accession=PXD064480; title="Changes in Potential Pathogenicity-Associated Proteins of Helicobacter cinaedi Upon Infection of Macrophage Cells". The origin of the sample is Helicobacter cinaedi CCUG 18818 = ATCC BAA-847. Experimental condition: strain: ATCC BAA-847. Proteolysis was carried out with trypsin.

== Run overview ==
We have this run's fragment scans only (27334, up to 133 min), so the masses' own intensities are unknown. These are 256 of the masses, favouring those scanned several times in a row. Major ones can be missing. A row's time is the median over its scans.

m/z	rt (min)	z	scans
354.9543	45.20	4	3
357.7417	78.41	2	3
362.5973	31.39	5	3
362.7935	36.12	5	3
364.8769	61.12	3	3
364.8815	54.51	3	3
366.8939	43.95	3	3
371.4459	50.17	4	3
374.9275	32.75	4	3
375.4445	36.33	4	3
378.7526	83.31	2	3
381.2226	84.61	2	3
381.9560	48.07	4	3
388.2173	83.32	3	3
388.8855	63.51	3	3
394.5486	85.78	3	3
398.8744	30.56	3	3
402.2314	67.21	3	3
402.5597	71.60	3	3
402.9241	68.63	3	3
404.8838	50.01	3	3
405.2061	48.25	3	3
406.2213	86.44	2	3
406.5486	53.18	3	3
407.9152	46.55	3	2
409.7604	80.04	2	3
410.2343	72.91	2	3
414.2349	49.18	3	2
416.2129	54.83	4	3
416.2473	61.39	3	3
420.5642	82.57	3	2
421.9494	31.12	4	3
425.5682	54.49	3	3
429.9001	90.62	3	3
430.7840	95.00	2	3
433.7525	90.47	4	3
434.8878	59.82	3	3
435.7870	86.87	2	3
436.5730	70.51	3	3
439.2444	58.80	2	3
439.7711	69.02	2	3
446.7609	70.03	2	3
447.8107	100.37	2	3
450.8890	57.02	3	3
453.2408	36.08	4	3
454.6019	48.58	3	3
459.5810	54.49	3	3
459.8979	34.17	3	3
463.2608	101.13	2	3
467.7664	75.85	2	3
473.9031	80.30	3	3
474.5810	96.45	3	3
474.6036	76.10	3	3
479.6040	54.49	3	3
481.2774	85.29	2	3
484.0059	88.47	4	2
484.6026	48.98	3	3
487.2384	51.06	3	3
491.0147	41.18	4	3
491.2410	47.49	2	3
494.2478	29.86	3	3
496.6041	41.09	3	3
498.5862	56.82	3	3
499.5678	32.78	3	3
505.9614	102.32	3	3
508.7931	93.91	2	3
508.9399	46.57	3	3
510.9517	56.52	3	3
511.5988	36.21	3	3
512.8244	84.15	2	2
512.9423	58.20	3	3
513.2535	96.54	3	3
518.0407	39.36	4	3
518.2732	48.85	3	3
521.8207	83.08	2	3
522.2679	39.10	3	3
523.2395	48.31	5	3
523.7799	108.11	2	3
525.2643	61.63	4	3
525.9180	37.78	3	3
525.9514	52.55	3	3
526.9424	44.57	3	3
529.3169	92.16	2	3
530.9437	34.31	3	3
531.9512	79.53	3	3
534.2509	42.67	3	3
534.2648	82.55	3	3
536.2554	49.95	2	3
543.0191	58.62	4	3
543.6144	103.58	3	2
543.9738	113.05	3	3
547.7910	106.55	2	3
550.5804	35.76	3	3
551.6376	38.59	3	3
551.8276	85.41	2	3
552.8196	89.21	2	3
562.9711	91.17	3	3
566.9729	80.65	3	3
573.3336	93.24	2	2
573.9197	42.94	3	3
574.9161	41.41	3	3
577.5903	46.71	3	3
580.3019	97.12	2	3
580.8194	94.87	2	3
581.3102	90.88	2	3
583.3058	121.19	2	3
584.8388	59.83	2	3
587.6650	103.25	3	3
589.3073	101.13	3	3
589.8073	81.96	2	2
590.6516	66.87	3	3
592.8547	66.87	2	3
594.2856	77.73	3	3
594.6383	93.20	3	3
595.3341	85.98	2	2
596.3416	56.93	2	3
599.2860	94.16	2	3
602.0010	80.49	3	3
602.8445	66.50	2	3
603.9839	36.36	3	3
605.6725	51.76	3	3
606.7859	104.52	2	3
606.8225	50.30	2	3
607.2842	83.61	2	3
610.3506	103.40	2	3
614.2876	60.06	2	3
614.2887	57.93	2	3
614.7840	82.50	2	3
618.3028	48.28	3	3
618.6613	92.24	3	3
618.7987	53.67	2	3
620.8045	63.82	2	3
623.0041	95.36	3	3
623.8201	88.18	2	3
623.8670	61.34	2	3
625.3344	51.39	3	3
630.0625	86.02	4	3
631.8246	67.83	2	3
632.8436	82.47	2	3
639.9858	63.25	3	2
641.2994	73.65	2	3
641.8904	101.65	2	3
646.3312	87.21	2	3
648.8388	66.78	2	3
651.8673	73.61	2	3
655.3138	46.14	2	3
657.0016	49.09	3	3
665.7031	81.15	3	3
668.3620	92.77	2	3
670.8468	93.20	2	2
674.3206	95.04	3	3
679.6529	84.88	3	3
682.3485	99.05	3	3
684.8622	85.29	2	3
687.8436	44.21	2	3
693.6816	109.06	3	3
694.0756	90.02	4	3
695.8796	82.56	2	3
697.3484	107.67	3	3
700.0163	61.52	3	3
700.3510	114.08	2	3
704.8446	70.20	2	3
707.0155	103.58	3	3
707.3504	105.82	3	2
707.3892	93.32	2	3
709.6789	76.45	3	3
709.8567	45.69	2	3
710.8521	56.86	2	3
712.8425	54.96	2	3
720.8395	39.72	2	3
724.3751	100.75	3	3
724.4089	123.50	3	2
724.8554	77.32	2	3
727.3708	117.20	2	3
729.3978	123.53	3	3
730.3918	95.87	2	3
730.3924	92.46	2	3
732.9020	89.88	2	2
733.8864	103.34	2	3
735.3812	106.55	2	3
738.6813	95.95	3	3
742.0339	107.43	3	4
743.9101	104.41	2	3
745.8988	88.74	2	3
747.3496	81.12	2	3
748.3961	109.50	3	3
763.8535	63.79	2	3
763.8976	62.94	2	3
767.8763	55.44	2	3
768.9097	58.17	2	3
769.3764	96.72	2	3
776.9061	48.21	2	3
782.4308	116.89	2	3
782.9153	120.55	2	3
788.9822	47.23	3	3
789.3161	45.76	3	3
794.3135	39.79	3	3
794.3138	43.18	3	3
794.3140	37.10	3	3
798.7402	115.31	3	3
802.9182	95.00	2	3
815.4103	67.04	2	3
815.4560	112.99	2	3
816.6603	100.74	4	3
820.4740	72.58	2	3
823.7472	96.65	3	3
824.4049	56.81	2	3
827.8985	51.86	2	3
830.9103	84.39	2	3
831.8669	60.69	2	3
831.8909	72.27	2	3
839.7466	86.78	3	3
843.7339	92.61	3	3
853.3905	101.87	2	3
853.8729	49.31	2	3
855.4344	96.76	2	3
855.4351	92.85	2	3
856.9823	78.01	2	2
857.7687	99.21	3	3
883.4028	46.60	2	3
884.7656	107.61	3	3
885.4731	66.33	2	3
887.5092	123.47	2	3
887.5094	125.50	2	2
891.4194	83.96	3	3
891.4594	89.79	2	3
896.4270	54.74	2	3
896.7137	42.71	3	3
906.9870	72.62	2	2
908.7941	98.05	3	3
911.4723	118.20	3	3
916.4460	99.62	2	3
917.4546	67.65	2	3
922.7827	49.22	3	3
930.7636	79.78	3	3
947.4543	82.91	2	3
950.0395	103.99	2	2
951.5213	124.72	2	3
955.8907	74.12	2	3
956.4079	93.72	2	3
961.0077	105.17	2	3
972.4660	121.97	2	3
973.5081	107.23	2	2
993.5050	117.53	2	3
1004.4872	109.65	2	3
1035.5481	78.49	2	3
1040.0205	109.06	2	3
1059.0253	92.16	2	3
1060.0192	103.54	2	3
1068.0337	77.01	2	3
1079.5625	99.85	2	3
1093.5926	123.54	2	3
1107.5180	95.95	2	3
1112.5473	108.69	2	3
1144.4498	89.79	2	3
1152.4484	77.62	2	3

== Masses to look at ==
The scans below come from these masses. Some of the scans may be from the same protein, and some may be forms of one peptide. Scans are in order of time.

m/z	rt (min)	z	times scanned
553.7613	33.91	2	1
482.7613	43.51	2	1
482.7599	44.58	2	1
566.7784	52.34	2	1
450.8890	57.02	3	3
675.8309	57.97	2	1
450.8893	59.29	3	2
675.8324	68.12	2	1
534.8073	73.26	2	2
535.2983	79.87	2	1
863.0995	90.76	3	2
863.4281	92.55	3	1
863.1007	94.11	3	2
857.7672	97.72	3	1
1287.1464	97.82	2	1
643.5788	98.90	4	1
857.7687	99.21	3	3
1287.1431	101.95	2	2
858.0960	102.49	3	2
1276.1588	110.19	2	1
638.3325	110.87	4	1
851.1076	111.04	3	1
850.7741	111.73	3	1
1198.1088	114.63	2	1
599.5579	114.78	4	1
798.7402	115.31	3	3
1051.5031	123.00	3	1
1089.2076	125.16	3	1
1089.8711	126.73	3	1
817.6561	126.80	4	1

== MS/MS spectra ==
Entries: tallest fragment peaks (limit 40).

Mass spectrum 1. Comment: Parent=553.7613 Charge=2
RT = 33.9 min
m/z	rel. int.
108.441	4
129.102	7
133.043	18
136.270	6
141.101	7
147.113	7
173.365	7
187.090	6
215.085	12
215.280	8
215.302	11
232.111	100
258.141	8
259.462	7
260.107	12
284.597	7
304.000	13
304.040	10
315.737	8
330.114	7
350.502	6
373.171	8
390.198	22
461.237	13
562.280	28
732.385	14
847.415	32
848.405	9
Candidate: C[Carbamidomethyl]VDGITANEK [confident]
From: Aspartate ammonia-lyase (aspA, A0AAI8QH55)
Peaks accounted for: 147.11 = y1; 390.20 = y3; 461.24 = y4; 562.28 = y5; 732.39 = y7; 847.42 = y8; 260.11 = b2; 129.10 = y1-H2O; 258.14 = y2-H2O; 373.17 = y3-NH3; 133.04 = a1; 232.11 = a2

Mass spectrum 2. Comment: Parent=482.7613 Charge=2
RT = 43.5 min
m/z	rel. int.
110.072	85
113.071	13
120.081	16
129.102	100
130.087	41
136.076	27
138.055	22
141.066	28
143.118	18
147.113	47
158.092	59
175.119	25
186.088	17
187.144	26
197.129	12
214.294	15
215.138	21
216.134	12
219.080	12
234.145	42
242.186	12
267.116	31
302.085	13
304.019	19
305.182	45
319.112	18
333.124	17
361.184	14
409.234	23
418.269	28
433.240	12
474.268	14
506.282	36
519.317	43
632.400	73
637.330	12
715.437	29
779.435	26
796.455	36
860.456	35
Candidate: NAM[Oxidation]LTLASK [confident]
From: Aspartate ammonia-lyase (aspA, A0AAI8QH55)
Peaks accounted for: 147.11 = y1; 234.15 = y2; 305.18 = y3; 418.27 = y4; 519.32 = y5; 632.40 = y6; 779.44 = y7; 186.09 = b2; 333.12 = b3; 129.10 = y1-H2O; 130.09 = y1-NH3; 216.13 = y2-H2O; 715.44 = y7-CH4SO; 158.09 = a2

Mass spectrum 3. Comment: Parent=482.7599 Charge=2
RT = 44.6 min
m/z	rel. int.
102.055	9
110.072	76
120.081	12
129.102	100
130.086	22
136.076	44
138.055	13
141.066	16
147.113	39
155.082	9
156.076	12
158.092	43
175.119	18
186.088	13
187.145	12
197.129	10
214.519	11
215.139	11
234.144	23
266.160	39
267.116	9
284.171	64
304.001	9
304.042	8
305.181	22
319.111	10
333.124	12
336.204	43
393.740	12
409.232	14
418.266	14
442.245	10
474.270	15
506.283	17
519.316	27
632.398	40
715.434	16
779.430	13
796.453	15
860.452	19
The same precursor as scan 2. Shared peaks include scan 2's b3, y1, y2, y3, y4, y5, y6 and y7.
Candidate: NAM[Oxidation]LTLASK [confident]
From: Aspartate ammonia-lyase (aspA, A0AAI8QH55)
Peaks accounted for: 147.11 = y1; 234.14 = y2; 305.18 = y3; 418.27 = y4; 519.32 = y5; 632.40 = y6; 779.43 = y7; 186.09 = b2; 333.12 = b3; 129.10 = y1-H2O; 130.09 = y1-NH3; 715.43 = y7-CH4SO; 158.09 = a2

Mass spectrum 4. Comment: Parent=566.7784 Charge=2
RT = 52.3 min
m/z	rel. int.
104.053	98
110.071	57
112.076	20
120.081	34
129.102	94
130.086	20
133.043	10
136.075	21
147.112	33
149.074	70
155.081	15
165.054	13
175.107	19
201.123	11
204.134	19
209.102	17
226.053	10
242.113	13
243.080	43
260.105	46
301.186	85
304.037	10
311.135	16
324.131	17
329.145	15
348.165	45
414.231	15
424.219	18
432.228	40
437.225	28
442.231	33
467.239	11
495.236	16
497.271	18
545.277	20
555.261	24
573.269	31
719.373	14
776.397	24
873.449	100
Candidate: MQPGSSIMPGK [confident]
From: Aspartate ammonia-lyase (aspA, A0AAI8QH55)
Peaks accounted for: 147.11 = y1; 204.13 = y2; 301.19 = y3; 432.23 = y4; 719.37 = y7; 776.40 = y8; 873.45 = y9; 437.23 = y9²⁺; 260.11 = b2; 129.10 = y1-H2O; 130.09 = y1-NH3; 243.08 = b2-NH3; 155.08 = int. PG; 201.12 = int. SI; 242.11 = int. PGS; 329.15 = int. PGSS; 442.23 = int. PGSSI; 573.27 = int. PGSSIM; 104.05 = imm M

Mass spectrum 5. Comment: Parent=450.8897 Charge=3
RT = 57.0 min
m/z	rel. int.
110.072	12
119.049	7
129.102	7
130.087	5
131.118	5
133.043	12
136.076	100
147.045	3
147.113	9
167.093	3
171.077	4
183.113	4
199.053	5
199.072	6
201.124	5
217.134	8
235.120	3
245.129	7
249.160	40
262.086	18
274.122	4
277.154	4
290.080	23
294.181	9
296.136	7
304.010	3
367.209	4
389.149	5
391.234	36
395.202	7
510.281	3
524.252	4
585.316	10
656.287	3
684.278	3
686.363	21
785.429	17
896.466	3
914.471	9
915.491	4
Candidate: YLC[Carbamidomethyl]EVTGHPFK [confident]
From: Aspartate ammonia-lyase (aspA, A0AAI8QH55)
Peaks accounted for: 147.11 = y1; 294.18 = y2; 391.23 = y3; 585.32 = y5; 686.36 = y6; 785.43 = y7; 914.47 = y8; 277.15 = b2; 129.10 = y1-H2O; 130.09 = y1-NH3; 510.28 = y4-H2O; 896.47 = y8-H2O; 249.16 = a2; 183.11 = int. VT-H2O; 201.12 = int. VT; 217.13 = int. PF-CO; 235.12 = int. HP; 245.13 = int. PF; 262.09 = int. C[Carbamidomethyl]E-CO; 274.12 = int. LC[Carbamidomethyl]; 290.08 = int. C[Carbamidomethyl]E; 296.14 = int. TGH; 389.15 = int. C[Carbamidomethyl]EV; 395.20 = int. VTGH; 110.07 = imm H; 133.04 = imm C(cam); 136.08 = imm Y

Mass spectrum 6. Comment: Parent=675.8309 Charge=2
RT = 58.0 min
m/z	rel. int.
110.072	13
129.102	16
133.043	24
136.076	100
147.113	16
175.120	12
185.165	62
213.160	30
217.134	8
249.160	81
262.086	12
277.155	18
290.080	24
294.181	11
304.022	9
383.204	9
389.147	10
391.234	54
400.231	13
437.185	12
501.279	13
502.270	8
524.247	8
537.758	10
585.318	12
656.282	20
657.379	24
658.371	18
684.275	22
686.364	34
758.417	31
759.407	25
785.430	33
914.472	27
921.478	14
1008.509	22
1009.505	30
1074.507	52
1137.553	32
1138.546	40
Same neutral mass as scan 5, at another charge. Recurring here: that scan's b2, y1, y2, y3, y5, y6, y7 and y8.
Candidate: YLC[Carbamidomethyl]EVTGHPFK [confident]
From: Aspartate ammonia-lyase (aspA, A0AAI8QH55)
Peaks accounted for: 147.11 = y1; 294.18 = y2; 391.23 = y3; 585.32 = y5; 686.36 = y6; 785.43 = y7; 914.47 = y8; 1074.51 = y9; 537.76 = y9²⁺; 277.16 = b2; 437.19 = b3; 129.10 = y1-H2O; 249.16 = a2; 262.09 = int. C[Carbamidomethyl]E-CO; 290.08 = int. C[Carbamidomethyl]E; 389.15 = int. C[Carbamidomethyl]EV; 110.07 = imm H; 133.04 = imm C(cam); 136.08 = imm Y

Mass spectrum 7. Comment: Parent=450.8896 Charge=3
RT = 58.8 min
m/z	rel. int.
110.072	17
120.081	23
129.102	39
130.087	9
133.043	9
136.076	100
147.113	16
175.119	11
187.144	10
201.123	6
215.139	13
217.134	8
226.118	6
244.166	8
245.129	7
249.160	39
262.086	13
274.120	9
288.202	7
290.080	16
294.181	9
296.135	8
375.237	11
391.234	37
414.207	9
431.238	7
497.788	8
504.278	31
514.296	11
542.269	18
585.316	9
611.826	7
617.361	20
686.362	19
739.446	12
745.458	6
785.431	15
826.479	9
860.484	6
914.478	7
Same neutral mass as scan 6, at another charge. The peaks in common include scan 6's y1, y2, y3, y5, y6, y7 and y8.
Candidate: YLC[Carbamidomethyl]EVTGHPFK [confident]
From: Aspartate ammonia-lyase (aspA, A0AAI8QH55)
Peaks accounted for: 147.11 = y1; 294.18 = y2; 391.23 = y3; 585.32 = y5; 686.36 = y6; 785.43 = y7; 914.48 = y8; 129.10 = y1-H2O; 130.09 = y1-NH3; 249.16 = a2; 201.12 = int. VT; 217.13 = int. PF-CO; 245.13 = int. PF; 262.09 = int. C[Carbamidomethyl]E-CO; 274.12 = int. LC[Carbamidomethyl]; 290.08 = int. C[Carbamidomethyl]E; 296.14 = int. TGH; 110.07 = imm H; 120.08 = imm F; 133.04 = imm C(cam); 136.08 = imm Y
Further peaks fit a co-eluting peptide: KGSFADKIESLR (3+, m/z 450.92): 175.12 = y1; 288.20 = y2; 375.24 = y3; 504.28 = y4; 617.36 = y5; 745.46 = y6; 860.48 = y7

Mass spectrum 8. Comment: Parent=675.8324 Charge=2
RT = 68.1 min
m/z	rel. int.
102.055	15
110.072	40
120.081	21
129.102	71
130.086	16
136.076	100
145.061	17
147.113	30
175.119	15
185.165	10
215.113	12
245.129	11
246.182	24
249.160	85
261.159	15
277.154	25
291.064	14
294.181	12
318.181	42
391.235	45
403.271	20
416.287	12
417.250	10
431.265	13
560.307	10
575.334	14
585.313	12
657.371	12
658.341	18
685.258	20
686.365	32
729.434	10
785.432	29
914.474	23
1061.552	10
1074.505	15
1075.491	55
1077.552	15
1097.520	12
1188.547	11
The same neutral mass as scan 5, in a different charge state, but 11 min later. Shared peaks include scan 5's b2, y1, y2, y3, y5, y6, y7 and y8.
Candidate: YLC[Carbamidomethyl]EVTGHPFK [confident]
From: Aspartate ammonia-lyase (aspA, A0AAI8QH55)
Peaks accounted for: 147.11 = y1; 294.18 = y2; 391.24 = y3; 585.31 = y5; 686.37 = y6; 785.43 = y7; 914.47 = y8; 1074.51 = y9; 277.15 = b2; 129.10 = y1-H2O; 130.09 = y1-NH3; 249.16 = a2; 245.13 = int. PF; 102.06 = imm E; 110.07 = imm H; 120.08 = imm F; 136.08 = imm Y

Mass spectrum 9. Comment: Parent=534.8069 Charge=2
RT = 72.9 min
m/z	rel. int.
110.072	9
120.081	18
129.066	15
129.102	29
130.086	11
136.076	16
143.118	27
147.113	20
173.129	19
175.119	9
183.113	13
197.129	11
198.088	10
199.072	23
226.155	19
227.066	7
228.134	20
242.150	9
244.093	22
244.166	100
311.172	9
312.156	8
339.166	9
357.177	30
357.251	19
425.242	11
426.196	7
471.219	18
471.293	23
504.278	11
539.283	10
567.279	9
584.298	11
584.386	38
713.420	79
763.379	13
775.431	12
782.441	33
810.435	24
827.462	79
Candidate: AGLNEINLPK [confident]
From: Aspartate ammonia-lyase (aspA, A0AAI8QH55)
Peaks accounted for: 147.11 = y1; 244.17 = y2; 357.25 = y3; 471.29 = y4; 713.42 = y6; 827.46 = y7; 129.07 = b2; 242.15 = b3; 129.10 = y1-H2O; 130.09 = y1-NH3; 226.16 = y2-H2O; 810.44 = y7-NH3; 339.17 = b4-NH3; 228.13 = int. LN; 244.09 = int. NE; 357.18 = int. LNE; 471.22 = int. NEIN

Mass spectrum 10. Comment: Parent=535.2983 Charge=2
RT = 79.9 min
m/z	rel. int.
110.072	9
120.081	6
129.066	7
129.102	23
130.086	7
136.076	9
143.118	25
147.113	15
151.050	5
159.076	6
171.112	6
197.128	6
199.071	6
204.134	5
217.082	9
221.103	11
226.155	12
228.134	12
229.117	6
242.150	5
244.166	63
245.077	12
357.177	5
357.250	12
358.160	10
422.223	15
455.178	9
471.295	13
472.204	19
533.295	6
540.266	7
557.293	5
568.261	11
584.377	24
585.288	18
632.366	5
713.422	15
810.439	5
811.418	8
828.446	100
Against scan 9, this peptide measures about 0.98 Da heavier. The peaks in common include that scan's b2, b3, y1, y2, y3, y4 and y6. Moved by the same mass: scan 9's y7 to 828.45.
Candidate: AGLN[Deamidated]EINLPK [confident]
From: Aspartate ammonia-lyase (aspA, A0AAI8QH55)
Peaks accounted for: 147.11 = y1; 244.17 = y2; 357.25 = y3; 471.30 = y4; 584.38 = y5; 713.42 = y6; 828.45 = y7; 129.07 = b2; 242.15 = b3; 357.18 = b4; 129.10 = y1-H2O; 130.09 = y1-NH3; 226.16 = y2-H2O; 810.44 = y7-H2O; 811.42 = y7-NH3; 143.12 = int. GL-CO; 171.11 = int. GL; 217.08 = int. N[Deamidated]E-CO; 228.13 = int. IN; 229.12 = int. LN[Deamidated]; 245.08 = int. N[Deamidated]E; 358.16 = int. LN[Deamidated]E; 472.20 = int. N[Deamidated]EIN

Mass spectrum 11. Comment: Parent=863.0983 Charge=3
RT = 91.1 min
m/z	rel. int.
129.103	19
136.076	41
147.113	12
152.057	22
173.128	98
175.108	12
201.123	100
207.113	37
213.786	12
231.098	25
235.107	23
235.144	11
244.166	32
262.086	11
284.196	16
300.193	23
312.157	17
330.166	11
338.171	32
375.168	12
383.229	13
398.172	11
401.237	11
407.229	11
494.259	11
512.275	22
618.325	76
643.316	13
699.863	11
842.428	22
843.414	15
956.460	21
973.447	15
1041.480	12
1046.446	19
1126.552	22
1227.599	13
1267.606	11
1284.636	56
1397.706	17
Candidate: SLVTEINM[Oxidation]GGTAIGTGINSHPNYPK [confident]
From: Aspartate ammonia-lyase (aspA, A0AAI8QH55)
Peaks accounted for: 147.11 = y1; 244.17 = y2; 407.23 = y3; 618.33 = y5; 842.43 = y7; 956.46 = y8; 1126.55 = y10; 1227.60 = y11; 1284.64 = y12; 1397.71 = y13; 201.12 = b2; 300.19 = b3; 401.24 = b4; 129.10 = y1-H2O; 1267.61 = y12-NH3; 383.23 = b4-H2O; 512.28 = b5-H2O; 173.13 = a2; 231.10 = int. TE; 262.09 = int. NM[Oxidation]; 312.16 = int. VTE-H2O; 330.17 = int. VTE; 375.17 = int. INM[Oxidation]; 136.08 = imm Y

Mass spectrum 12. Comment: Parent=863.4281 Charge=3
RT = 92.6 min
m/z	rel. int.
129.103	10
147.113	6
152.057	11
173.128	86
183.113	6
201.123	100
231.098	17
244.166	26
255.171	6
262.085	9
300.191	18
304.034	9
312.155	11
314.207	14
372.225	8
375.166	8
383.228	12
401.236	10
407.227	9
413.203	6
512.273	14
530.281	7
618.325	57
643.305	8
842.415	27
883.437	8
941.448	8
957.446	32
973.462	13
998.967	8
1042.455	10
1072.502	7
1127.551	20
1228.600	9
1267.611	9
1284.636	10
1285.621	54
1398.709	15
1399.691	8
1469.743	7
Compared with scan 11, this peptide measures about 0.99 Da heavier. The peaks in common include that scan's b2, b3, b4, y1, y2, y3, y5 and y7. Shifted by that mass: that scan's y8 to 957.45, y10 to 1127.55, y11 to 1228.60, y12 to 1285.62, y13 to 1398.71.
Candidate: SLVTEINM[Oxidation]GGTAIGTGIN[Deamidated]SHPNYPK [confident]
From: Aspartate ammonia-lyase (aspA, A0AAI8QH55)
Peaks accounted for: 147.11 = y1; 244.17 = y2; 407.23 = y3; 618.33 = y5; 842.42 = y7; 957.45 = y8; 1127.55 = y10; 1228.60 = y11; 1285.62 = y12; 643.31 = y12²⁺; 1398.71 = y13; 1469.74 = y14; 973.46 = y19²⁺; 201.12 = b2; 300.19 = b3; 401.24 = b4; 530.28 = b5; 129.10 = y1-H2O; 413.20 = y7-NH3²⁺; 1267.61 = y12-H2O; 183.11 = b2-H2O; 383.23 = b4-H2O; 512.27 = b5-H2O; 173.13 = a2; 231.10 = int. TE; 262.09 = int. NM[Oxidation]; 314.21 = int. LVT; 375.17 = int. PNY

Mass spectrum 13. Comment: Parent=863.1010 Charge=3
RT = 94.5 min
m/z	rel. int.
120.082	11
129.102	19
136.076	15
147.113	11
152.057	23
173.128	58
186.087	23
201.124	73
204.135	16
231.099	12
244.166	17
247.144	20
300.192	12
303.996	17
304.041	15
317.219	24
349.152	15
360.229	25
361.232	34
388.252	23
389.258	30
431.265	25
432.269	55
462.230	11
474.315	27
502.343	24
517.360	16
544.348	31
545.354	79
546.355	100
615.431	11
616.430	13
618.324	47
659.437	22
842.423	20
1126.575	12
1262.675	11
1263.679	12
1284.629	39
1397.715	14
Same precursor as scan 11, but 3 min later. The peaks in common include that scan's b3, y1, y2, y5, y7, y10, y12 and y13.
Candidate: SLVTEINM[Oxidation]GGTAIGTGINSHPNYPK [fairly confident]
From: Aspartate ammonia-lyase (aspA, A0AAI8QH55)
Peaks accounted for: 147.11 = y1; 244.17 = y2; 618.32 = y5; 842.42 = y7; 1126.58 = y10; 1284.63 = y12; 1397.72 = y13; 201.12 = b2; 300.19 = b3; 129.10 = y1-H2O; 173.13 = a2; 136.08 = imm Y

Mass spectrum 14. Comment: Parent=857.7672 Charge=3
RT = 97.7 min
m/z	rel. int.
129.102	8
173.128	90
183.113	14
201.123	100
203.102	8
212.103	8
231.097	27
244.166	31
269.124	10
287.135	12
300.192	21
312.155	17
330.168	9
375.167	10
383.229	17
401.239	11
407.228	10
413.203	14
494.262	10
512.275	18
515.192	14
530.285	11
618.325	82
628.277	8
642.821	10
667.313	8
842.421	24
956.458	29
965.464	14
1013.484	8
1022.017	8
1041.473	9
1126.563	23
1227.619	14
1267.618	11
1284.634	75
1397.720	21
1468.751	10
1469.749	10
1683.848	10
Compared with scan 11, the neutral mass is about 15.99 Da lighter. The peaks in common include that scan's y3, y5, y7, y8, y10, y11, y12 and y13.
Candidate: SLVTEINMGGTAIGTGINSHPNYPK [confident]
From: Aspartate ammonia-lyase (aspA, A0AAI8QH55)
Peaks accounted for: 244.17 = y2; 407.23 = y3; 618.33 = y5; 842.42 = y7; 956.46 = y8; 1126.56 = y10; 1227.62 = y11; 1284.63 = y12; 642.82 = y12²⁺; 1397.72 = y13; 1468.75 = y14; 1683.85 = y17; 201.12 = b2; 300.19 = b3; 401.24 = b4; 530.29 = b5; 129.10 = y1-H2O; 413.20 = y7-NH3²⁺; 1267.62 = y12-NH3; 183.11 = b2-H2O; 383.23 = b4-H2O; 512.28 = b5-H2O; 173.13 = a2; 203.10 = int. TE-CO; 212.10 = int. PN; 231.10 = int. TE; 287.14 = int. GGTA; 312.16 = int. VTE-H2O; 330.17 = int. VTE; 375.17 = int. PNY; 1469.75 = y14+i

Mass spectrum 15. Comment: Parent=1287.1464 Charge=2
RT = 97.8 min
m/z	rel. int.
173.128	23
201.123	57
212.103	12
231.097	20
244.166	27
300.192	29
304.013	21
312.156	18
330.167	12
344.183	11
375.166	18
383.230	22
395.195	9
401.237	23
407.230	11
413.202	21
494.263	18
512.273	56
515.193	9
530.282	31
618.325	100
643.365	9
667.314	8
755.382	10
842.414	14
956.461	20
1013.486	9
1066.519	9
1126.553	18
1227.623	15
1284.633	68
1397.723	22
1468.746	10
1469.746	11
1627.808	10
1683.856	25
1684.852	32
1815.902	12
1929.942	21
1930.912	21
Candidate: SLVTEINMGGTAIGTGINSHPNYPK via the M+2 peak [leaning]; else SLVTEIN[Deamidated]MGGTAIGTGINSHPNYPK via the M+1 peak [doubtful]
From: Aspartate ammonia-lyase (aspA, A0AAI8QH55)
Peaks accounted for under the best match: 244.17 = y2; 407.23 = y3; 618.33 = y5; 755.38 = y6; 842.41 = y7; 956.46 = y8; 1126.55 = y10; 1227.62 = y11; 1284.63 = y12; 1397.72 = y13; 1468.75 = y14; 1683.86 = y17; 201.12 = b2; 300.19 = b3; 401.24 = b4; 530.28 = b5; 643.37 = b6; 383.23 = b4-H2O; 512.27 = b5-H2O; 173.13 = a2; 212.10 = int. PN; 231.10 = int. TE; 312.16 = int. VTE-H2O; 330.17 = int. VTE; 344.18 = int. TEI; 375.17 = int. PNY; 1469.75 = y14+i; 1684.85 = y17+i

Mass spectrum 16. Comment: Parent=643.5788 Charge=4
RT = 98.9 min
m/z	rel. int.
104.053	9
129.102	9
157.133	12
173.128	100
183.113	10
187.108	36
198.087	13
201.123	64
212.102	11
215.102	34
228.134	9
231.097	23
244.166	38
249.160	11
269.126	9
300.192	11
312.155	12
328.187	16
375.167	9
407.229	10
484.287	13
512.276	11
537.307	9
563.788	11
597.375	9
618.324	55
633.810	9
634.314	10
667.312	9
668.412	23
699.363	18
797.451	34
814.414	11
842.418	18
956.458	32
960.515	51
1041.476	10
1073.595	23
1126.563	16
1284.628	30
The same neutral mass as scan 14, in a different charge state. Shared peaks include scan 14's b3, y2, y3, y5, y7, y8, y10 and y12.
Candidate: SLVTEINMGGTAIGTGINSHPNYPK [fairly confident]
From: Aspartate ammonia-lyase (aspA, A0AAI8QH55)
Peaks accounted for: 244.17 = y2; 407.23 = y3; 618.32 = y5; 842.42 = y7; 956.46 = y8; 1126.56 = y10; 563.79 = y10²⁺; 1284.63 = y12; 699.36 = y13²⁺; 201.12 = b2; 300.19 = b3; 129.10 = y1-H2O; 633.81 = y12-H2O²⁺; 183.11 = b2-H2O; 512.28 = b5-H2O; 173.13 = a2; 212.10 = int. PN; 228.13 = int. IN; 231.10 = int. TE; 375.17 = int. PNY; 104.05 = imm M; 634.31 = y12-H2O²⁺+i
Further peaks fit a co-eluting peptide: DVLYEAISHIK (2+, m/z 644.35): 215.10 = b2; 328.19 = b3; 484.29 = y4; 597.38 = y5; 668.41 = y6; 797.45 = y7; 960.52 = y8; 1073.60 = y9

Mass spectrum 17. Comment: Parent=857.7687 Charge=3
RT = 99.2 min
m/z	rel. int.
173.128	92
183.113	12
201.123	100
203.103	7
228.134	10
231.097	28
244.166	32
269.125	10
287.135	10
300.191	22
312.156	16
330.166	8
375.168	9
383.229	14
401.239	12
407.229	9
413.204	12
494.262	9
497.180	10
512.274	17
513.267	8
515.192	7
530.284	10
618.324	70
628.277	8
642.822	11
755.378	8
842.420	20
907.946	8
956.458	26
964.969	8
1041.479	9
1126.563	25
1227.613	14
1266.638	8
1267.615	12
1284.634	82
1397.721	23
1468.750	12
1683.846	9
The same neutral mass as scan 16, in a different charge state and at about the same time. Shared peaks include that scan's b3, y2, y3, y5, y7, y8, y10 and y12.
Candidate: SLVTEINMGGTAIGTGINSHPNYPK [confident]
From: Aspartate ammonia-lyase (aspA, A0AAI8QH55)
Peaks accounted for: 244.17 = y2; 407.23 = y3; 618.32 = y5; 755.38 = y6; 842.42 = y7; 956.46 = y8; 1126.56 = y10; 1227.61 = y11; 1284.63 = y12; 642.82 = y12²⁺; 1397.72 = y13; 1468.75 = y14; 1683.85 = y17; 907.95 = y18²⁺; 964.97 = y19²⁺; 201.12 = b2; 300.19 = b3; 401.24 = b4; 530.28 = b5; 1267.62 = y12-NH3; 183.11 = b2-H2O; 383.23 = b4-H2O; 512.27 = b5-H2O; 173.13 = a2; 203.10 = int. TE-CO; 228.13 = int. IN; 231.10 = int. TE; 287.14 = int. GGTA; 312.16 = int. VTE-H2O; 330.17 = int. VTE; 375.17 = int. PNY

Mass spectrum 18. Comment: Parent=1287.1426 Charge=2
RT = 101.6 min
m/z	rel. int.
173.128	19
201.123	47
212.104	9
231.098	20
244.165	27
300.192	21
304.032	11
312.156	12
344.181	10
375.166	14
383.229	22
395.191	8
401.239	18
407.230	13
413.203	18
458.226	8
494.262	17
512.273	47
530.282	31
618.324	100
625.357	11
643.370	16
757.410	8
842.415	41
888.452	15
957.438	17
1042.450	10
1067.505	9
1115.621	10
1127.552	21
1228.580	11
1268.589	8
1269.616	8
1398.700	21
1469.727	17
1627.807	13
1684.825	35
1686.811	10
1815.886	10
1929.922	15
Candidate: SLVTEINMGGTAIGTGIN[Deamidated]SHPNYPK via the M+1 peak [fairly confident]
From: Aspartate ammonia-lyase (aspA, A0AAI8QH55)
Peaks accounted for: 244.17 = y2; 407.23 = y3; 618.32 = y5; 842.42 = y7; 957.44 = y8; 1127.55 = y10; 1398.70 = y13; 1469.73 = y14; 1627.81 = y16; 1684.83 = y17; 1815.89 = y18; 1929.92 = y19; 201.12 = b2; 300.19 = b3; 401.24 = b4; 530.28 = b5; 643.37 = b6; 757.41 = b7; 888.45 = b8; 1268.59 = y12-NH3; 383.23 = b4-H2O; 512.27 = b5-H2O; 625.36 = b6-H2O; 173.13 = a2; 212.10 = int. PN; 231.10 = int. TE; 344.18 = int. TEI; 375.17 = int. PNY; 458.23 = int. TEIN

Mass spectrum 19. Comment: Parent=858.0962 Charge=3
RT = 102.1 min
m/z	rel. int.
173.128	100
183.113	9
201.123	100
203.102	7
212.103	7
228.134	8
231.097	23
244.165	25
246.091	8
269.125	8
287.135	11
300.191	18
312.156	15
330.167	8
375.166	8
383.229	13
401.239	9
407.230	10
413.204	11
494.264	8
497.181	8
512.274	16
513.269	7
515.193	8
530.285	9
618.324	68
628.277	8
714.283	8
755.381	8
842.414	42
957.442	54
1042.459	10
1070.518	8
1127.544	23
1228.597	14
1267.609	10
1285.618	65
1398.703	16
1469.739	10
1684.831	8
Relative to scan 16, this peptide measures about 0.98 Da heavier. Recurring here: scan 16's b2, b3, y2, y3, y5 and y7. Moved by the same mass: scan 16's y8 to 957.44, y10 to 1127.54, y12 to 1285.62.
Candidate: SLVTEINMGGTAIGTGIN[Deamidated]SHPNYPK [confident]
From: Aspartate ammonia-lyase (aspA, A0AAI8QH55)
Peaks accounted for: 244.17 = y2; 407.23 = y3; 618.32 = y5; 755.38 = y6; 842.41 = y7; 957.44 = y8; 1070.52 = y9; 1127.54 = y10; 1228.60 = y11; 1285.62 = y12; 1398.70 = y13; 1469.74 = y14; 1684.83 = y17; 201.12 = b2; 300.19 = b3; 401.24 = b4; 530.29 = b5; 1267.61 = y12-H2O; 183.11 = b2-H2O; 383.23 = b4-H2O; 512.27 = b5-H2O; 173.13 = a2; 203.10 = int. TE-CO; 212.10 = int. PN; 228.13 = int. IN; 231.10 = int. TE; 246.09 = int. NM; 287.14 = int. GGTA; 312.16 = int. VTE-H2O; 330.17 = int. VTE; 375.17 = int. PNY

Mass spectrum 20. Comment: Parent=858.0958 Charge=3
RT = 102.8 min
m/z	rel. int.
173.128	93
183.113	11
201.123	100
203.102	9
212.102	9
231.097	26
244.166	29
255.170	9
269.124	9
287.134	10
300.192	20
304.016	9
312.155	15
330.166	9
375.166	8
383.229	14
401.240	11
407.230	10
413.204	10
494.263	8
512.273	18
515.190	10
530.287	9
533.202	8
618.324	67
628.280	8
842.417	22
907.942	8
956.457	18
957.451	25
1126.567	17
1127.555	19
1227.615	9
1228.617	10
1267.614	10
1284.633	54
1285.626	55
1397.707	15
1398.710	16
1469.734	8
The same precursor as scan 19. A modification may sit on another residue here, which would move the fragments between the two sites. Shared peaks include scan 19's b2, b3, b4, b5, y2, y3, y5 and y7.
Candidate: SLVTEIN[Deamidated]MGGTAIGTGINSHPNYPK [fairly confident]
From: Aspartate ammonia-lyase (aspA, A0AAI8QH55)
Peaks accounted for: 244.17 = y2; 407.23 = y3; 618.32 = y5; 842.42 = y7; 956.46 = y8; 1126.57 = y10; 1227.62 = y11; 1284.63 = y12; 1397.71 = y13; 907.94 = y18²⁺; 201.12 = b2; 300.19 = b3; 401.24 = b4; 530.29 = b5; 1267.61 = y12-NH3; 183.11 = b2-H2O; 383.23 = b4-H2O; 512.27 = b5-H2O; 173.13 = a2; 203.10 = int. TE-CO; 212.10 = int. PN; 231.10 = int. TE; 287.13 = int. GGTA; 312.16 = int. VTE-H2O; 330.17 = int. VTE; 375.17 = int. PNY; 1228.62 = y11+i; 1285.63 = y12+i; 1398.71 = y13+i

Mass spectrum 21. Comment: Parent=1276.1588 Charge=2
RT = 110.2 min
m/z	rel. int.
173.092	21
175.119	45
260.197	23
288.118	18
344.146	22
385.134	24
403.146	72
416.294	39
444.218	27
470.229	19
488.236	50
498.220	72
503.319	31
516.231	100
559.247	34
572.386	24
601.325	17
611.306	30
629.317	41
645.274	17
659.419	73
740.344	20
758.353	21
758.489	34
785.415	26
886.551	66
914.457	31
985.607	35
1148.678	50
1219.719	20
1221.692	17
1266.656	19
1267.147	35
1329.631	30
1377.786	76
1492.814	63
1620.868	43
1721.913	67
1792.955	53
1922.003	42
Candidate: TADDLIEATQDTGAYVQVSGVLKR via the M+1 peak [confident]
From: Aspartate ammonia-lyase (aspA, A0AAI8QH55)
Peaks accounted for: 175.12 = y1; 416.29 = y3; 572.39 = y5; 659.42 = y6; 758.49 = y7; 886.55 = y8; 985.61 = y9; 1148.68 = y10; 1219.72 = y11; 1377.79 = y13; 1492.81 = y14; 1620.87 = y15; 1721.91 = y16; 1792.96 = y17; 1922.00 = y18; 173.09 = b2; 288.12 = b3; 403.15 = b4; 516.23 = b5; 629.32 = b6; 758.35 = b7; 385.13 = b4-H2O; 498.22 = b5-H2O; 611.31 = b6-H2O; 740.34 = b7-H2O; 488.24 = a5; 1266.66 = precursor-H2O²⁺; 1267.15 = precursor-NH3²⁺; 344.15 = int. DDL

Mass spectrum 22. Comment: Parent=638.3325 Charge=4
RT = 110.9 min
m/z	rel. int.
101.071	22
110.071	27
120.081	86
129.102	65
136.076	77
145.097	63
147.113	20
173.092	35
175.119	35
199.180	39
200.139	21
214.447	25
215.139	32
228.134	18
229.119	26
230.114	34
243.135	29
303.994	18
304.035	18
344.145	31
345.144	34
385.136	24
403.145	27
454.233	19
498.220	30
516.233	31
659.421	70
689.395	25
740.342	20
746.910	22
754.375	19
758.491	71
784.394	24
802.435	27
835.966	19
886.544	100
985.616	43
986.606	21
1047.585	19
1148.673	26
Candidate: TADDLIEATQDTGAYVQVSGVLKR [fairly confident]
From: Aspartate ammonia-lyase (aspA, A0AAI8QH55)
Peaks accounted for: 175.12 = y1; 659.42 = y6; 758.49 = y7; 886.54 = y8; 985.62 = y9; 1148.67 = y10; 689.40 = y13²⁺; 746.91 = y14²⁺; 173.09 = b2; 403.15 = b4; 516.23 = b5; 200.14 = y3-NH3²⁺; 802.44 = y15-NH3²⁺; 385.14 = b4-H2O; 498.22 = b5-H2O; 740.34 = b7-H2O; 145.10 = a2; 215.14 = int. IE-CO; 228.13 = int. VQ; 229.12 = int. DL; 230.11 = int. TQ; 243.14 = int. IE; 344.15 = int. DDL; 345.14 = int. TQD; 101.07 = imm Q; 136.08 = imm Y

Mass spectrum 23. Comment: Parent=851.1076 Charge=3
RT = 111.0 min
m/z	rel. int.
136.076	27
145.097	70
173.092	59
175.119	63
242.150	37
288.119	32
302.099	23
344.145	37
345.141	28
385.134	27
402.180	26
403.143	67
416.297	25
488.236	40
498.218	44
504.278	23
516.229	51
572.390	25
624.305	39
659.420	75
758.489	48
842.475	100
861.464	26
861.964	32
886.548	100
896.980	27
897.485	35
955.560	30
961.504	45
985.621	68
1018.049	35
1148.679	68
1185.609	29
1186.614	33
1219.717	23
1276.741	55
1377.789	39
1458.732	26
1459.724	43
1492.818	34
Candidate: TADDLIEATQDTGAYVQVSGVLKR via the M+1 peak [confident]
From: Aspartate ammonia-lyase (aspA, A0AAI8QH55)
Peaks accounted for: 175.12 = y1; 416.30 = y3; 572.39 = y5; 659.42 = y6; 758.49 = y7; 886.55 = y8; 985.62 = y9; 1148.68 = y10; 1219.72 = y11; 1276.74 = y12; 1377.79 = y13; 1492.82 = y14; 861.46 = y16²⁺; 896.98 = y17²⁺; 961.50 = y18²⁺; 1018.05 = y19²⁺; 173.09 = b2; 288.12 = b3; 403.14 = b4; 516.23 = b5; 385.13 = b4-H2O; 498.22 = b5-H2O; 145.10 = a2; 488.24 = a5; 302.10 = int. ADD; 344.15 = int. DDL; 345.14 = int. TQD; 136.08 = imm Y; 861.96 = y16²⁺+i; 897.49 = y17²⁺+i

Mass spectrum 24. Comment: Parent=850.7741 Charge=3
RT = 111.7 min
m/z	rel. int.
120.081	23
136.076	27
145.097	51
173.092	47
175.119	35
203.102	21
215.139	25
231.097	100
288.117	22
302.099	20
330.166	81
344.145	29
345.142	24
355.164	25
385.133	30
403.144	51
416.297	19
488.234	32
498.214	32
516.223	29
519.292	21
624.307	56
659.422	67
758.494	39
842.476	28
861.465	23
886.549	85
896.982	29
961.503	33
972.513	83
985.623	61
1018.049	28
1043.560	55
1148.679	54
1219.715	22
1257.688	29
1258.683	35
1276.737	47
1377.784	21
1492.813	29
The same neutral mass as scan 22, in a different charge state. The peaks in common include that scan's b2, b4, y1, y6, y7, y8, y9 and y10.
Candidate: TADDLIEATQDTGAYVQVSGVLKR [confident]
From: Aspartate ammonia-lyase (aspA, A0AAI8QH55)
Peaks accounted for: 175.12 = y1; 416.30 = y3; 659.42 = y6; 758.49 = y7; 886.55 = y8; 985.62 = y9; 1148.68 = y10; 1219.72 = y11; 1276.74 = y12; 1377.78 = y13; 1492.81 = y14; 861.47 = y16²⁺; 896.98 = y17²⁺; 961.50 = y18²⁺; 1018.05 = y19²⁺; 173.09 = b2; 288.12 = b3; 403.14 = b4; 385.13 = b4-H2O; 498.21 = b5-H2O; 145.10 = a2; 302.10 = int. ADD; 344.15 = int. DDL; 345.14 = int. TQD; 136.08 = imm Y
Further peaks fit a co-eluting peptide: TEVITLAPEQVSVWK (2+, m/z 850.47): 231.10 = b2; 330.17 = b3; 519.29 = y4; 972.51 = y8; 1257.69 = y11

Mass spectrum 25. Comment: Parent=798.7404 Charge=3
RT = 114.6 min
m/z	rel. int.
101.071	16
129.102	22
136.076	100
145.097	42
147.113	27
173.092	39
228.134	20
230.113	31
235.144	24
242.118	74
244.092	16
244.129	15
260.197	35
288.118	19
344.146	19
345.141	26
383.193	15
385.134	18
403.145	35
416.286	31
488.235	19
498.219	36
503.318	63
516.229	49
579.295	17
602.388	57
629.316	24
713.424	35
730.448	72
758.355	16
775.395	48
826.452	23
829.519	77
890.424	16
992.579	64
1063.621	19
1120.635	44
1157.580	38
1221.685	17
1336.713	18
Relative to scan 24, the neutral mass is about 156.10 Da lighter. The peaks in common include that scan's b2, b3 and b4. Moved by the same mass: that scan's y3 to 260.20 (y2 here), y6 to 503.32 (y5 here), y7 to 602.39 (y6 here), y8 to 730.45 (y7 here), y9 to 829.52 (y8 here).
Candidate: TADDLIEATQDTGAYVQVSGVLK [confident]
From: Aspartate ammonia-lyase (aspA, A0AAI8QH55)
Peaks accounted for: 147.11 = y1; 260.20 = y2; 416.29 = y4; 503.32 = y5; 602.39 = y6; 730.45 = y7; 829.52 = y8; 992.58 = y9; 1063.62 = y10; 1120.64 = y11; 1221.69 = y12; 1336.71 = y13; 173.09 = b2; 288.12 = b3; 403.15 = b4; 516.23 = b5; 629.32 = b6; 758.36 = b7; 129.10 = y1-H2O; 713.42 = y7-NH3; 385.13 = b4-H2O; 498.22 = b5-H2O; 145.10 = a2; 488.24 = a5; 228.13 = int. VQ; 230.11 = int. TQ; 244.09 = int. QD; 244.13 = int. VSG; 344.15 = int. DDL; 345.14 = int. TQD; 101.07 = imm Q; 136.08 = imm Y

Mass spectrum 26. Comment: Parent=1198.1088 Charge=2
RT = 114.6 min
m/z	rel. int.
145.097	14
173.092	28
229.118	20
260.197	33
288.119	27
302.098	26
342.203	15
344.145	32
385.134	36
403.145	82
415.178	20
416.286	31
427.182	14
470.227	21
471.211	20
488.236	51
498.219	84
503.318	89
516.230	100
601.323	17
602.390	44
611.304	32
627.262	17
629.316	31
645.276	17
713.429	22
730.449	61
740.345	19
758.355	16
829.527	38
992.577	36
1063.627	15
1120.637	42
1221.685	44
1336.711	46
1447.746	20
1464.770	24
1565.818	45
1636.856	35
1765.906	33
Candidate: TADDLIEATQDTGAYVQVSGVLK via the M+1 peak [confident]
From: Aspartate ammonia-lyase (aspA, A0AAI8QH55)
Peaks accounted for: 260.20 = y2; 416.29 = y4; 503.32 = y5; 602.39 = y6; 730.45 = y7; 992.58 = y9; 1120.64 = y11; 1221.69 = y12; 1336.71 = y13; 1464.77 = y14; 1565.82 = y15; 1636.86 = y16; 1765.91 = y17; 173.09 = b2; 288.12 = b3; 403.15 = b4; 516.23 = b5; 629.32 = b6; 758.36 = b7; 1447.75 = y14-NH3; 385.13 = b4-H2O; 498.22 = b5-H2O; 611.30 = b6-H2O; 740.35 = b7-H2O; 145.10 = a2; 488.24 = a5; 601.32 = a6; 229.12 = int. DL; 302.10 = int. ADD; 342.20 = int. DLI; 344.15 = int. DDL

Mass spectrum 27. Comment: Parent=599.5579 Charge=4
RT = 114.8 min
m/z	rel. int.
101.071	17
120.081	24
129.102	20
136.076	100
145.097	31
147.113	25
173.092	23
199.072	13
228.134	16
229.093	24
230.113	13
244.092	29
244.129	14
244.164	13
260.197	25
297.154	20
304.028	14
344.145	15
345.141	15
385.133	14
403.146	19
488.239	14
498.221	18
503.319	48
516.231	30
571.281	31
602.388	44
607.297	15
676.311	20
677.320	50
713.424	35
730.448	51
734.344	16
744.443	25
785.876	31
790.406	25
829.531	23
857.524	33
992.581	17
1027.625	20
Candidate: TADDLIEATQDTGAYVQVSGVLK via the M+1 peak [fairly confident]
From: Aspartate ammonia-lyase (aspA, A0AAI8QH55)
Peaks accounted for: 147.11 = y1; 260.20 = y2; 503.32 = y5; 602.39 = y6; 730.45 = y7; 992.58 = y9; 173.09 = b2; 403.15 = b4; 516.23 = b5; 129.10 = y1-H2O; 713.42 = y7-NH3; 385.13 = b4-H2O; 498.22 = b5-H2O; 145.10 = a2; 488.24 = a5; 228.13 = int. VQ; 230.11 = int. TQ; 244.09 = int. QD; 244.13 = int. VSG; 344.15 = int. DDL; 345.14 = int. TQD; 101.07 = imm Q; 136.08 = imm Y

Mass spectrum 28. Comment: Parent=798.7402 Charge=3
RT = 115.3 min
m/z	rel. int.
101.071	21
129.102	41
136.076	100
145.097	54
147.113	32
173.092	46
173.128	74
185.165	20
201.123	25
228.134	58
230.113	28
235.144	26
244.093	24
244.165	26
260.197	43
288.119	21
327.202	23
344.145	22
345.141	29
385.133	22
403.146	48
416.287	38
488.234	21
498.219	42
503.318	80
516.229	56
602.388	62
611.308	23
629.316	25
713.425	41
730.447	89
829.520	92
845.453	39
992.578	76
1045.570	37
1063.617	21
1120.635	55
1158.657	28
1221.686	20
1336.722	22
The same precursor as scan 25. The peaks in common include scan 25's y6, y7, y8, y9, y10, y11, y12 and y13.
Candidate: TADDLIEATQDTGAYVQVSGVLK [confident]
From: Aspartate ammonia-lyase (aspA, A0AAI8QH55)
Peaks accounted for: 147.11 = y1; 260.20 = y2; 416.29 = y4; 503.32 = y5; 602.39 = y6; 730.45 = y7; 829.52 = y8; 992.58 = y9; 1063.62 = y10; 1120.64 = y11; 1221.69 = y12; 1336.72 = y13; 173.09 = b2; 288.12 = b3; 403.15 = b4; 516.23 = b5; 629.32 = b6; 129.10 = y1-H2O; 713.43 = y7-NH3; 385.13 = b4-H2O; 498.22 = b5-H2O; 611.31 = b6-H2O; 145.10 = a2; 488.23 = a5; 228.13 = int. VQ; 230.11 = int. TQ; 244.09 = int. QD; 327.20 = int. VQV; 344.15 = int. DDL; 345.14 = int. TQD; 101.07 = imm Q; 136.08 = imm Y

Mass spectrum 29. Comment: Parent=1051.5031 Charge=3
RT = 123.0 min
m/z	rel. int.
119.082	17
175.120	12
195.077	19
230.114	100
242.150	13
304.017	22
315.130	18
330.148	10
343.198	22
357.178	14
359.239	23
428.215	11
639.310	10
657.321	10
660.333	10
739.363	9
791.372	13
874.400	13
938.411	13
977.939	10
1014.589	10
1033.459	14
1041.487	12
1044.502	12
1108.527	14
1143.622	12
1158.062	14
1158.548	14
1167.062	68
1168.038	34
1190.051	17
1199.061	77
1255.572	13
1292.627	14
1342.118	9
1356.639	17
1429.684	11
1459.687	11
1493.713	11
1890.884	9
Candidate: TQLQDAVPMTLGQEFHTFAVM[Oxidation]MGEDIAR [fairly confident]
From: Aspartate ammonia-lyase (aspA, A0AAI8QH55)
Peaks accounted for: 175.12 = y1; 359.24 = y3; 660.33 = y6; 791.37 = y7; 938.41 = y8; 1108.53 = y10; 1255.57 = y11; 1356.64 = y12; 1493.71 = y13; 977.94 = y17²⁺; 1199.06 = y21²⁺; 230.11 = b2; 343.20 = b3; 657.32 = b6; 1292.63 = y12-CH4SO; 1429.68 = y13-CH4SO; 1890.88 = y17-CH4SO; 1167.06 = y21-CH4SO²⁺; 1190.05 = y21-H2O²⁺; 639.31 = b6-H2O; 739.36 = b7-NH3; 242.15 = int. QL; 315.13 = int. QDA; 330.15 = int. PMT; 357.18 = int. LQD; 428.22 = int. LQDA

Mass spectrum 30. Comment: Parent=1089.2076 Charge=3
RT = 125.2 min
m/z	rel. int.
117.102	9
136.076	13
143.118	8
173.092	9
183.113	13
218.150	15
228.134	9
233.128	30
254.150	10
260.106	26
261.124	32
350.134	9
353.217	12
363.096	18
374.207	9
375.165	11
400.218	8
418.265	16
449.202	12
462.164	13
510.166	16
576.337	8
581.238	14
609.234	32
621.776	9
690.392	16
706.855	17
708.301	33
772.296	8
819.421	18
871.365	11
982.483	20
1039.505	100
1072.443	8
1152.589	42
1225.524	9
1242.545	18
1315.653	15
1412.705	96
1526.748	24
Candidate: VC[Carbamidomethyl]SDFVYNSIGIVTALNPYIGYENSASIAK [confident]
From: Aspartate ammonia-lyase (aspA, A0AAI8QH55)
Peaks accounted for: 218.15 = y2; 418.27 = y4; 576.34 = y6; 819.42 = y8; 982.48 = y9; 1039.51 = y10; 1152.59 = y11; 1315.65 = y12; 1412.71 = y13; 706.86 = y13²⁺; 1526.75 = y14; 260.11 = b2; 462.16 = b4; 609.23 = b5; 708.30 = b6; 871.37 = b7; 1072.44 = b9; 1242.55 = b11; 1225.52 = b11-NH3; 581.24 = a5; 173.09 = int. TA; 228.13 = int. LN; 233.13 = int. PY-CO; 261.12 = int. PY; 350.13 = int. SDF; 363.10 = int. C[Carbamidomethyl]SD; 374.21 = int. PYI; 375.17 = int. NPY; 400.22 = int. TALN; 449.20 = int. SDFV; 510.17 = int. C[Carbamidomethyl]SDF; 136.08 = imm Y

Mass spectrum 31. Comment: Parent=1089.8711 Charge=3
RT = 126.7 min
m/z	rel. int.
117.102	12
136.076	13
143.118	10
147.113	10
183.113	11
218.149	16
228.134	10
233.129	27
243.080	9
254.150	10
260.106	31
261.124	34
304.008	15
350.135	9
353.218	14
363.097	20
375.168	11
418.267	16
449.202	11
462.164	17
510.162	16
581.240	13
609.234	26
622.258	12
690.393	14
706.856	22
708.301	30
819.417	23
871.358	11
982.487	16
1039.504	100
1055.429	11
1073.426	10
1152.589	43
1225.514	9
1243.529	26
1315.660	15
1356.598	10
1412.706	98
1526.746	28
Candidate: VC[Carbamidomethyl]SDFVYN[Deamidated]SIGIVTALNPYIGYENSASIAK via the M+1 peak [fairly confident]
From: Aspartate ammonia-lyase (aspA, A0AAI8QH55)
Peaks accounted for: 147.11 = y1; 218.15 = y2; 418.27 = y4; 819.42 = y8; 982.49 = y9; 1039.50 = y10; 1152.59 = y11; 1315.66 = y12; 1412.71 = y13; 706.86 = y13²⁺; 1526.75 = y14; 260.11 = b2; 462.16 = b4; 609.23 = b5; 708.30 = b6; 871.36 = b7; 1073.43 = b9; 1243.53 = b11; 1225.51 = b11-H2O; 581.24 = a5; 228.13 = int. LN; 233.13 = int. PY-CO; 261.12 = int. PY; 350.14 = int. SDF; 363.10 = int. C[Carbamidomethyl]SD; 375.17 = int. NPY; 449.20 = int. SDFV; 510.16 = int. C[Carbamidomethyl]SDF; 136.08 = imm Y

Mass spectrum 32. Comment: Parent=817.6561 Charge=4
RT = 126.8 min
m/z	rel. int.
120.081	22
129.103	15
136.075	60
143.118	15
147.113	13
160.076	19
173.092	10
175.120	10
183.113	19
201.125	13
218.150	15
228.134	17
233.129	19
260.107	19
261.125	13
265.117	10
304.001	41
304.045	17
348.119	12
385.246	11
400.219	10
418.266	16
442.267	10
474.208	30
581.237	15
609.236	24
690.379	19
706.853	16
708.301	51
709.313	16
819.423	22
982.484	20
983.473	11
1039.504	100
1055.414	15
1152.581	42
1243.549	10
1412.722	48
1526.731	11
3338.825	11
Candidate: VC[Carbamidomethyl]SDFVYN[Deamidated]SIGIVTALNPYIGYENSASIAK via the M+1 peak [leaning]; else VC[Carbamidomethyl]SDFVYNSIGIVTALN[Deamidated]PYIGYENSASIAK via the M+1 peak [doubtful]
From: Aspartate ammonia-lyase (aspA, A0AAI8QH55)
Peaks accounted for under the best match: 147.11 = y1; 218.15 = y2; 418.27 = y4; 690.38 = y7; 819.42 = y8; 982.48 = y9; 1039.50 = y10; 1152.58 = y11; 1412.72 = y13; 706.85 = y13²⁺; 1526.73 = y14; 260.11 = b2; 609.24 = b5; 708.30 = b6; 129.10 = y1-H2O; 201.13 = y2-NH3; 1055.41 = b9-H2O; 581.24 = a5; 173.09 = int. TA; 228.13 = int. LN; 233.13 = int. PY-CO; 261.13 = int. PY; 385.25 = int. IVTA; 400.22 = int. TALN; 120.08 = imm F; 136.08 = imm Y

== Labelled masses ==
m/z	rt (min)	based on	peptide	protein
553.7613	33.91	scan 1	C[Carbamidomethyl]VDGITANEK	aspA
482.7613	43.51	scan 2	NAM[Oxidation]LTLASK	aspA
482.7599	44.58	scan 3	NAM[Oxidation]LTLASK	aspA
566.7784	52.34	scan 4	MQPGSSIMPGK	aspA
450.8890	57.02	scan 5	YLC[Carbamidomethyl]EVTGHPFK	aspA
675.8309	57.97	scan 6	YLC[Carbamidomethyl]EVTGHPFK	aspA
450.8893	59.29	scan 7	YLC[Carbamidomethyl]EVTGHPFK	aspA
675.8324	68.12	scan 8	YLC[Carbamidomethyl]EVTGHPFK	aspA
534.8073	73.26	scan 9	AGLNEINLPK	aspA
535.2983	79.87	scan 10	AGLN[Deamidated]EINLPK	aspA
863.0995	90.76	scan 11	SLVTEINM[Oxidation]GGTAIGTGINSHPNYPK	aspA
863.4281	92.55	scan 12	SLVTEINM[Oxidation]GGTAIGTGIN[Deamidated]SHPNYPK	aspA
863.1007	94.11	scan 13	SLVTEINM[Oxidation]GGTAIGTGINSHPNYPK	aspA
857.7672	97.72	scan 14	SLVTEINMGGTAIGTGINSHPNYPK	aspA
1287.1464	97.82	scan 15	SLVTEINMGGTAIGTGINSHPNYPK via the M+2 peak (uncertain)	aspA
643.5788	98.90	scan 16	SLVTEINMGGTAIGTGINSHPNYPK	aspA
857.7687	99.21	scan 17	SLVTEINMGGTAIGTGINSHPNYPK	aspA
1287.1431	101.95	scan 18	SLVTEINMGGTAIGTGIN[Deamidated]SHPNYPK via the M+1 peak	aspA
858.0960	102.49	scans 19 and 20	SLVTEINMGGTAIGTGIN[Deamidated]SHPNYPK	aspA
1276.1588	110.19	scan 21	TADDLIEATQDTGAYVQVSGVLKR via the M+1 peak	aspA
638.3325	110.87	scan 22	TADDLIEATQDTGAYVQVSGVLKR	aspA
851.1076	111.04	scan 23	TADDLIEATQDTGAYVQVSGVLKR via the M+1 peak	aspA
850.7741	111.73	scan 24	TADDLIEATQDTGAYVQVSGVLKR	aspA
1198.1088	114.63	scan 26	TADDLIEATQDTGAYVQVSGVLK via the M+1 peak	aspA
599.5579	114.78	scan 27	TADDLIEATQDTGAYVQVSGVLK via the M+1 peak	aspA
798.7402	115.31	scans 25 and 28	TADDLIEATQDTGAYVQVSGVLK	aspA
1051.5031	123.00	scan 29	TQLQDAVPMTLGQEFHTFAVM[Oxidation]MGEDIAR	aspA
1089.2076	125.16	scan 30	VC[Carbamidomethyl]SDFVYNSIGIVTALNPYIGYENSASIAK	aspA
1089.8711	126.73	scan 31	VC[Carbamidomethyl]SDFVYN[Deamidated]SIGIVTALNPYIGYENSASIAK via the M+1 peak	aspA
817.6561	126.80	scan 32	VC[Carbamidomethyl]SDFVYN[Deamidated]SIGIVTALNPYIGYENSASIAK via the M+1 peak (uncertain)	aspA

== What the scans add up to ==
- Scans 1, 2, 3, 4, 5, 6, 7, 8, 9, 10, 11, 12, 13, 14, 15, 16, 17, 18, 19, 20, 21, 22, 23, 24, 25, 26, 27, 28, 29, 30, 31 and 32: 10 peptides of Aspartate ammonia-lyase (aspA, A0AAI8QH55). These scans cover residues 187-214, 220-244, 249-283, 304-324 and 378-426 of its 479 residues.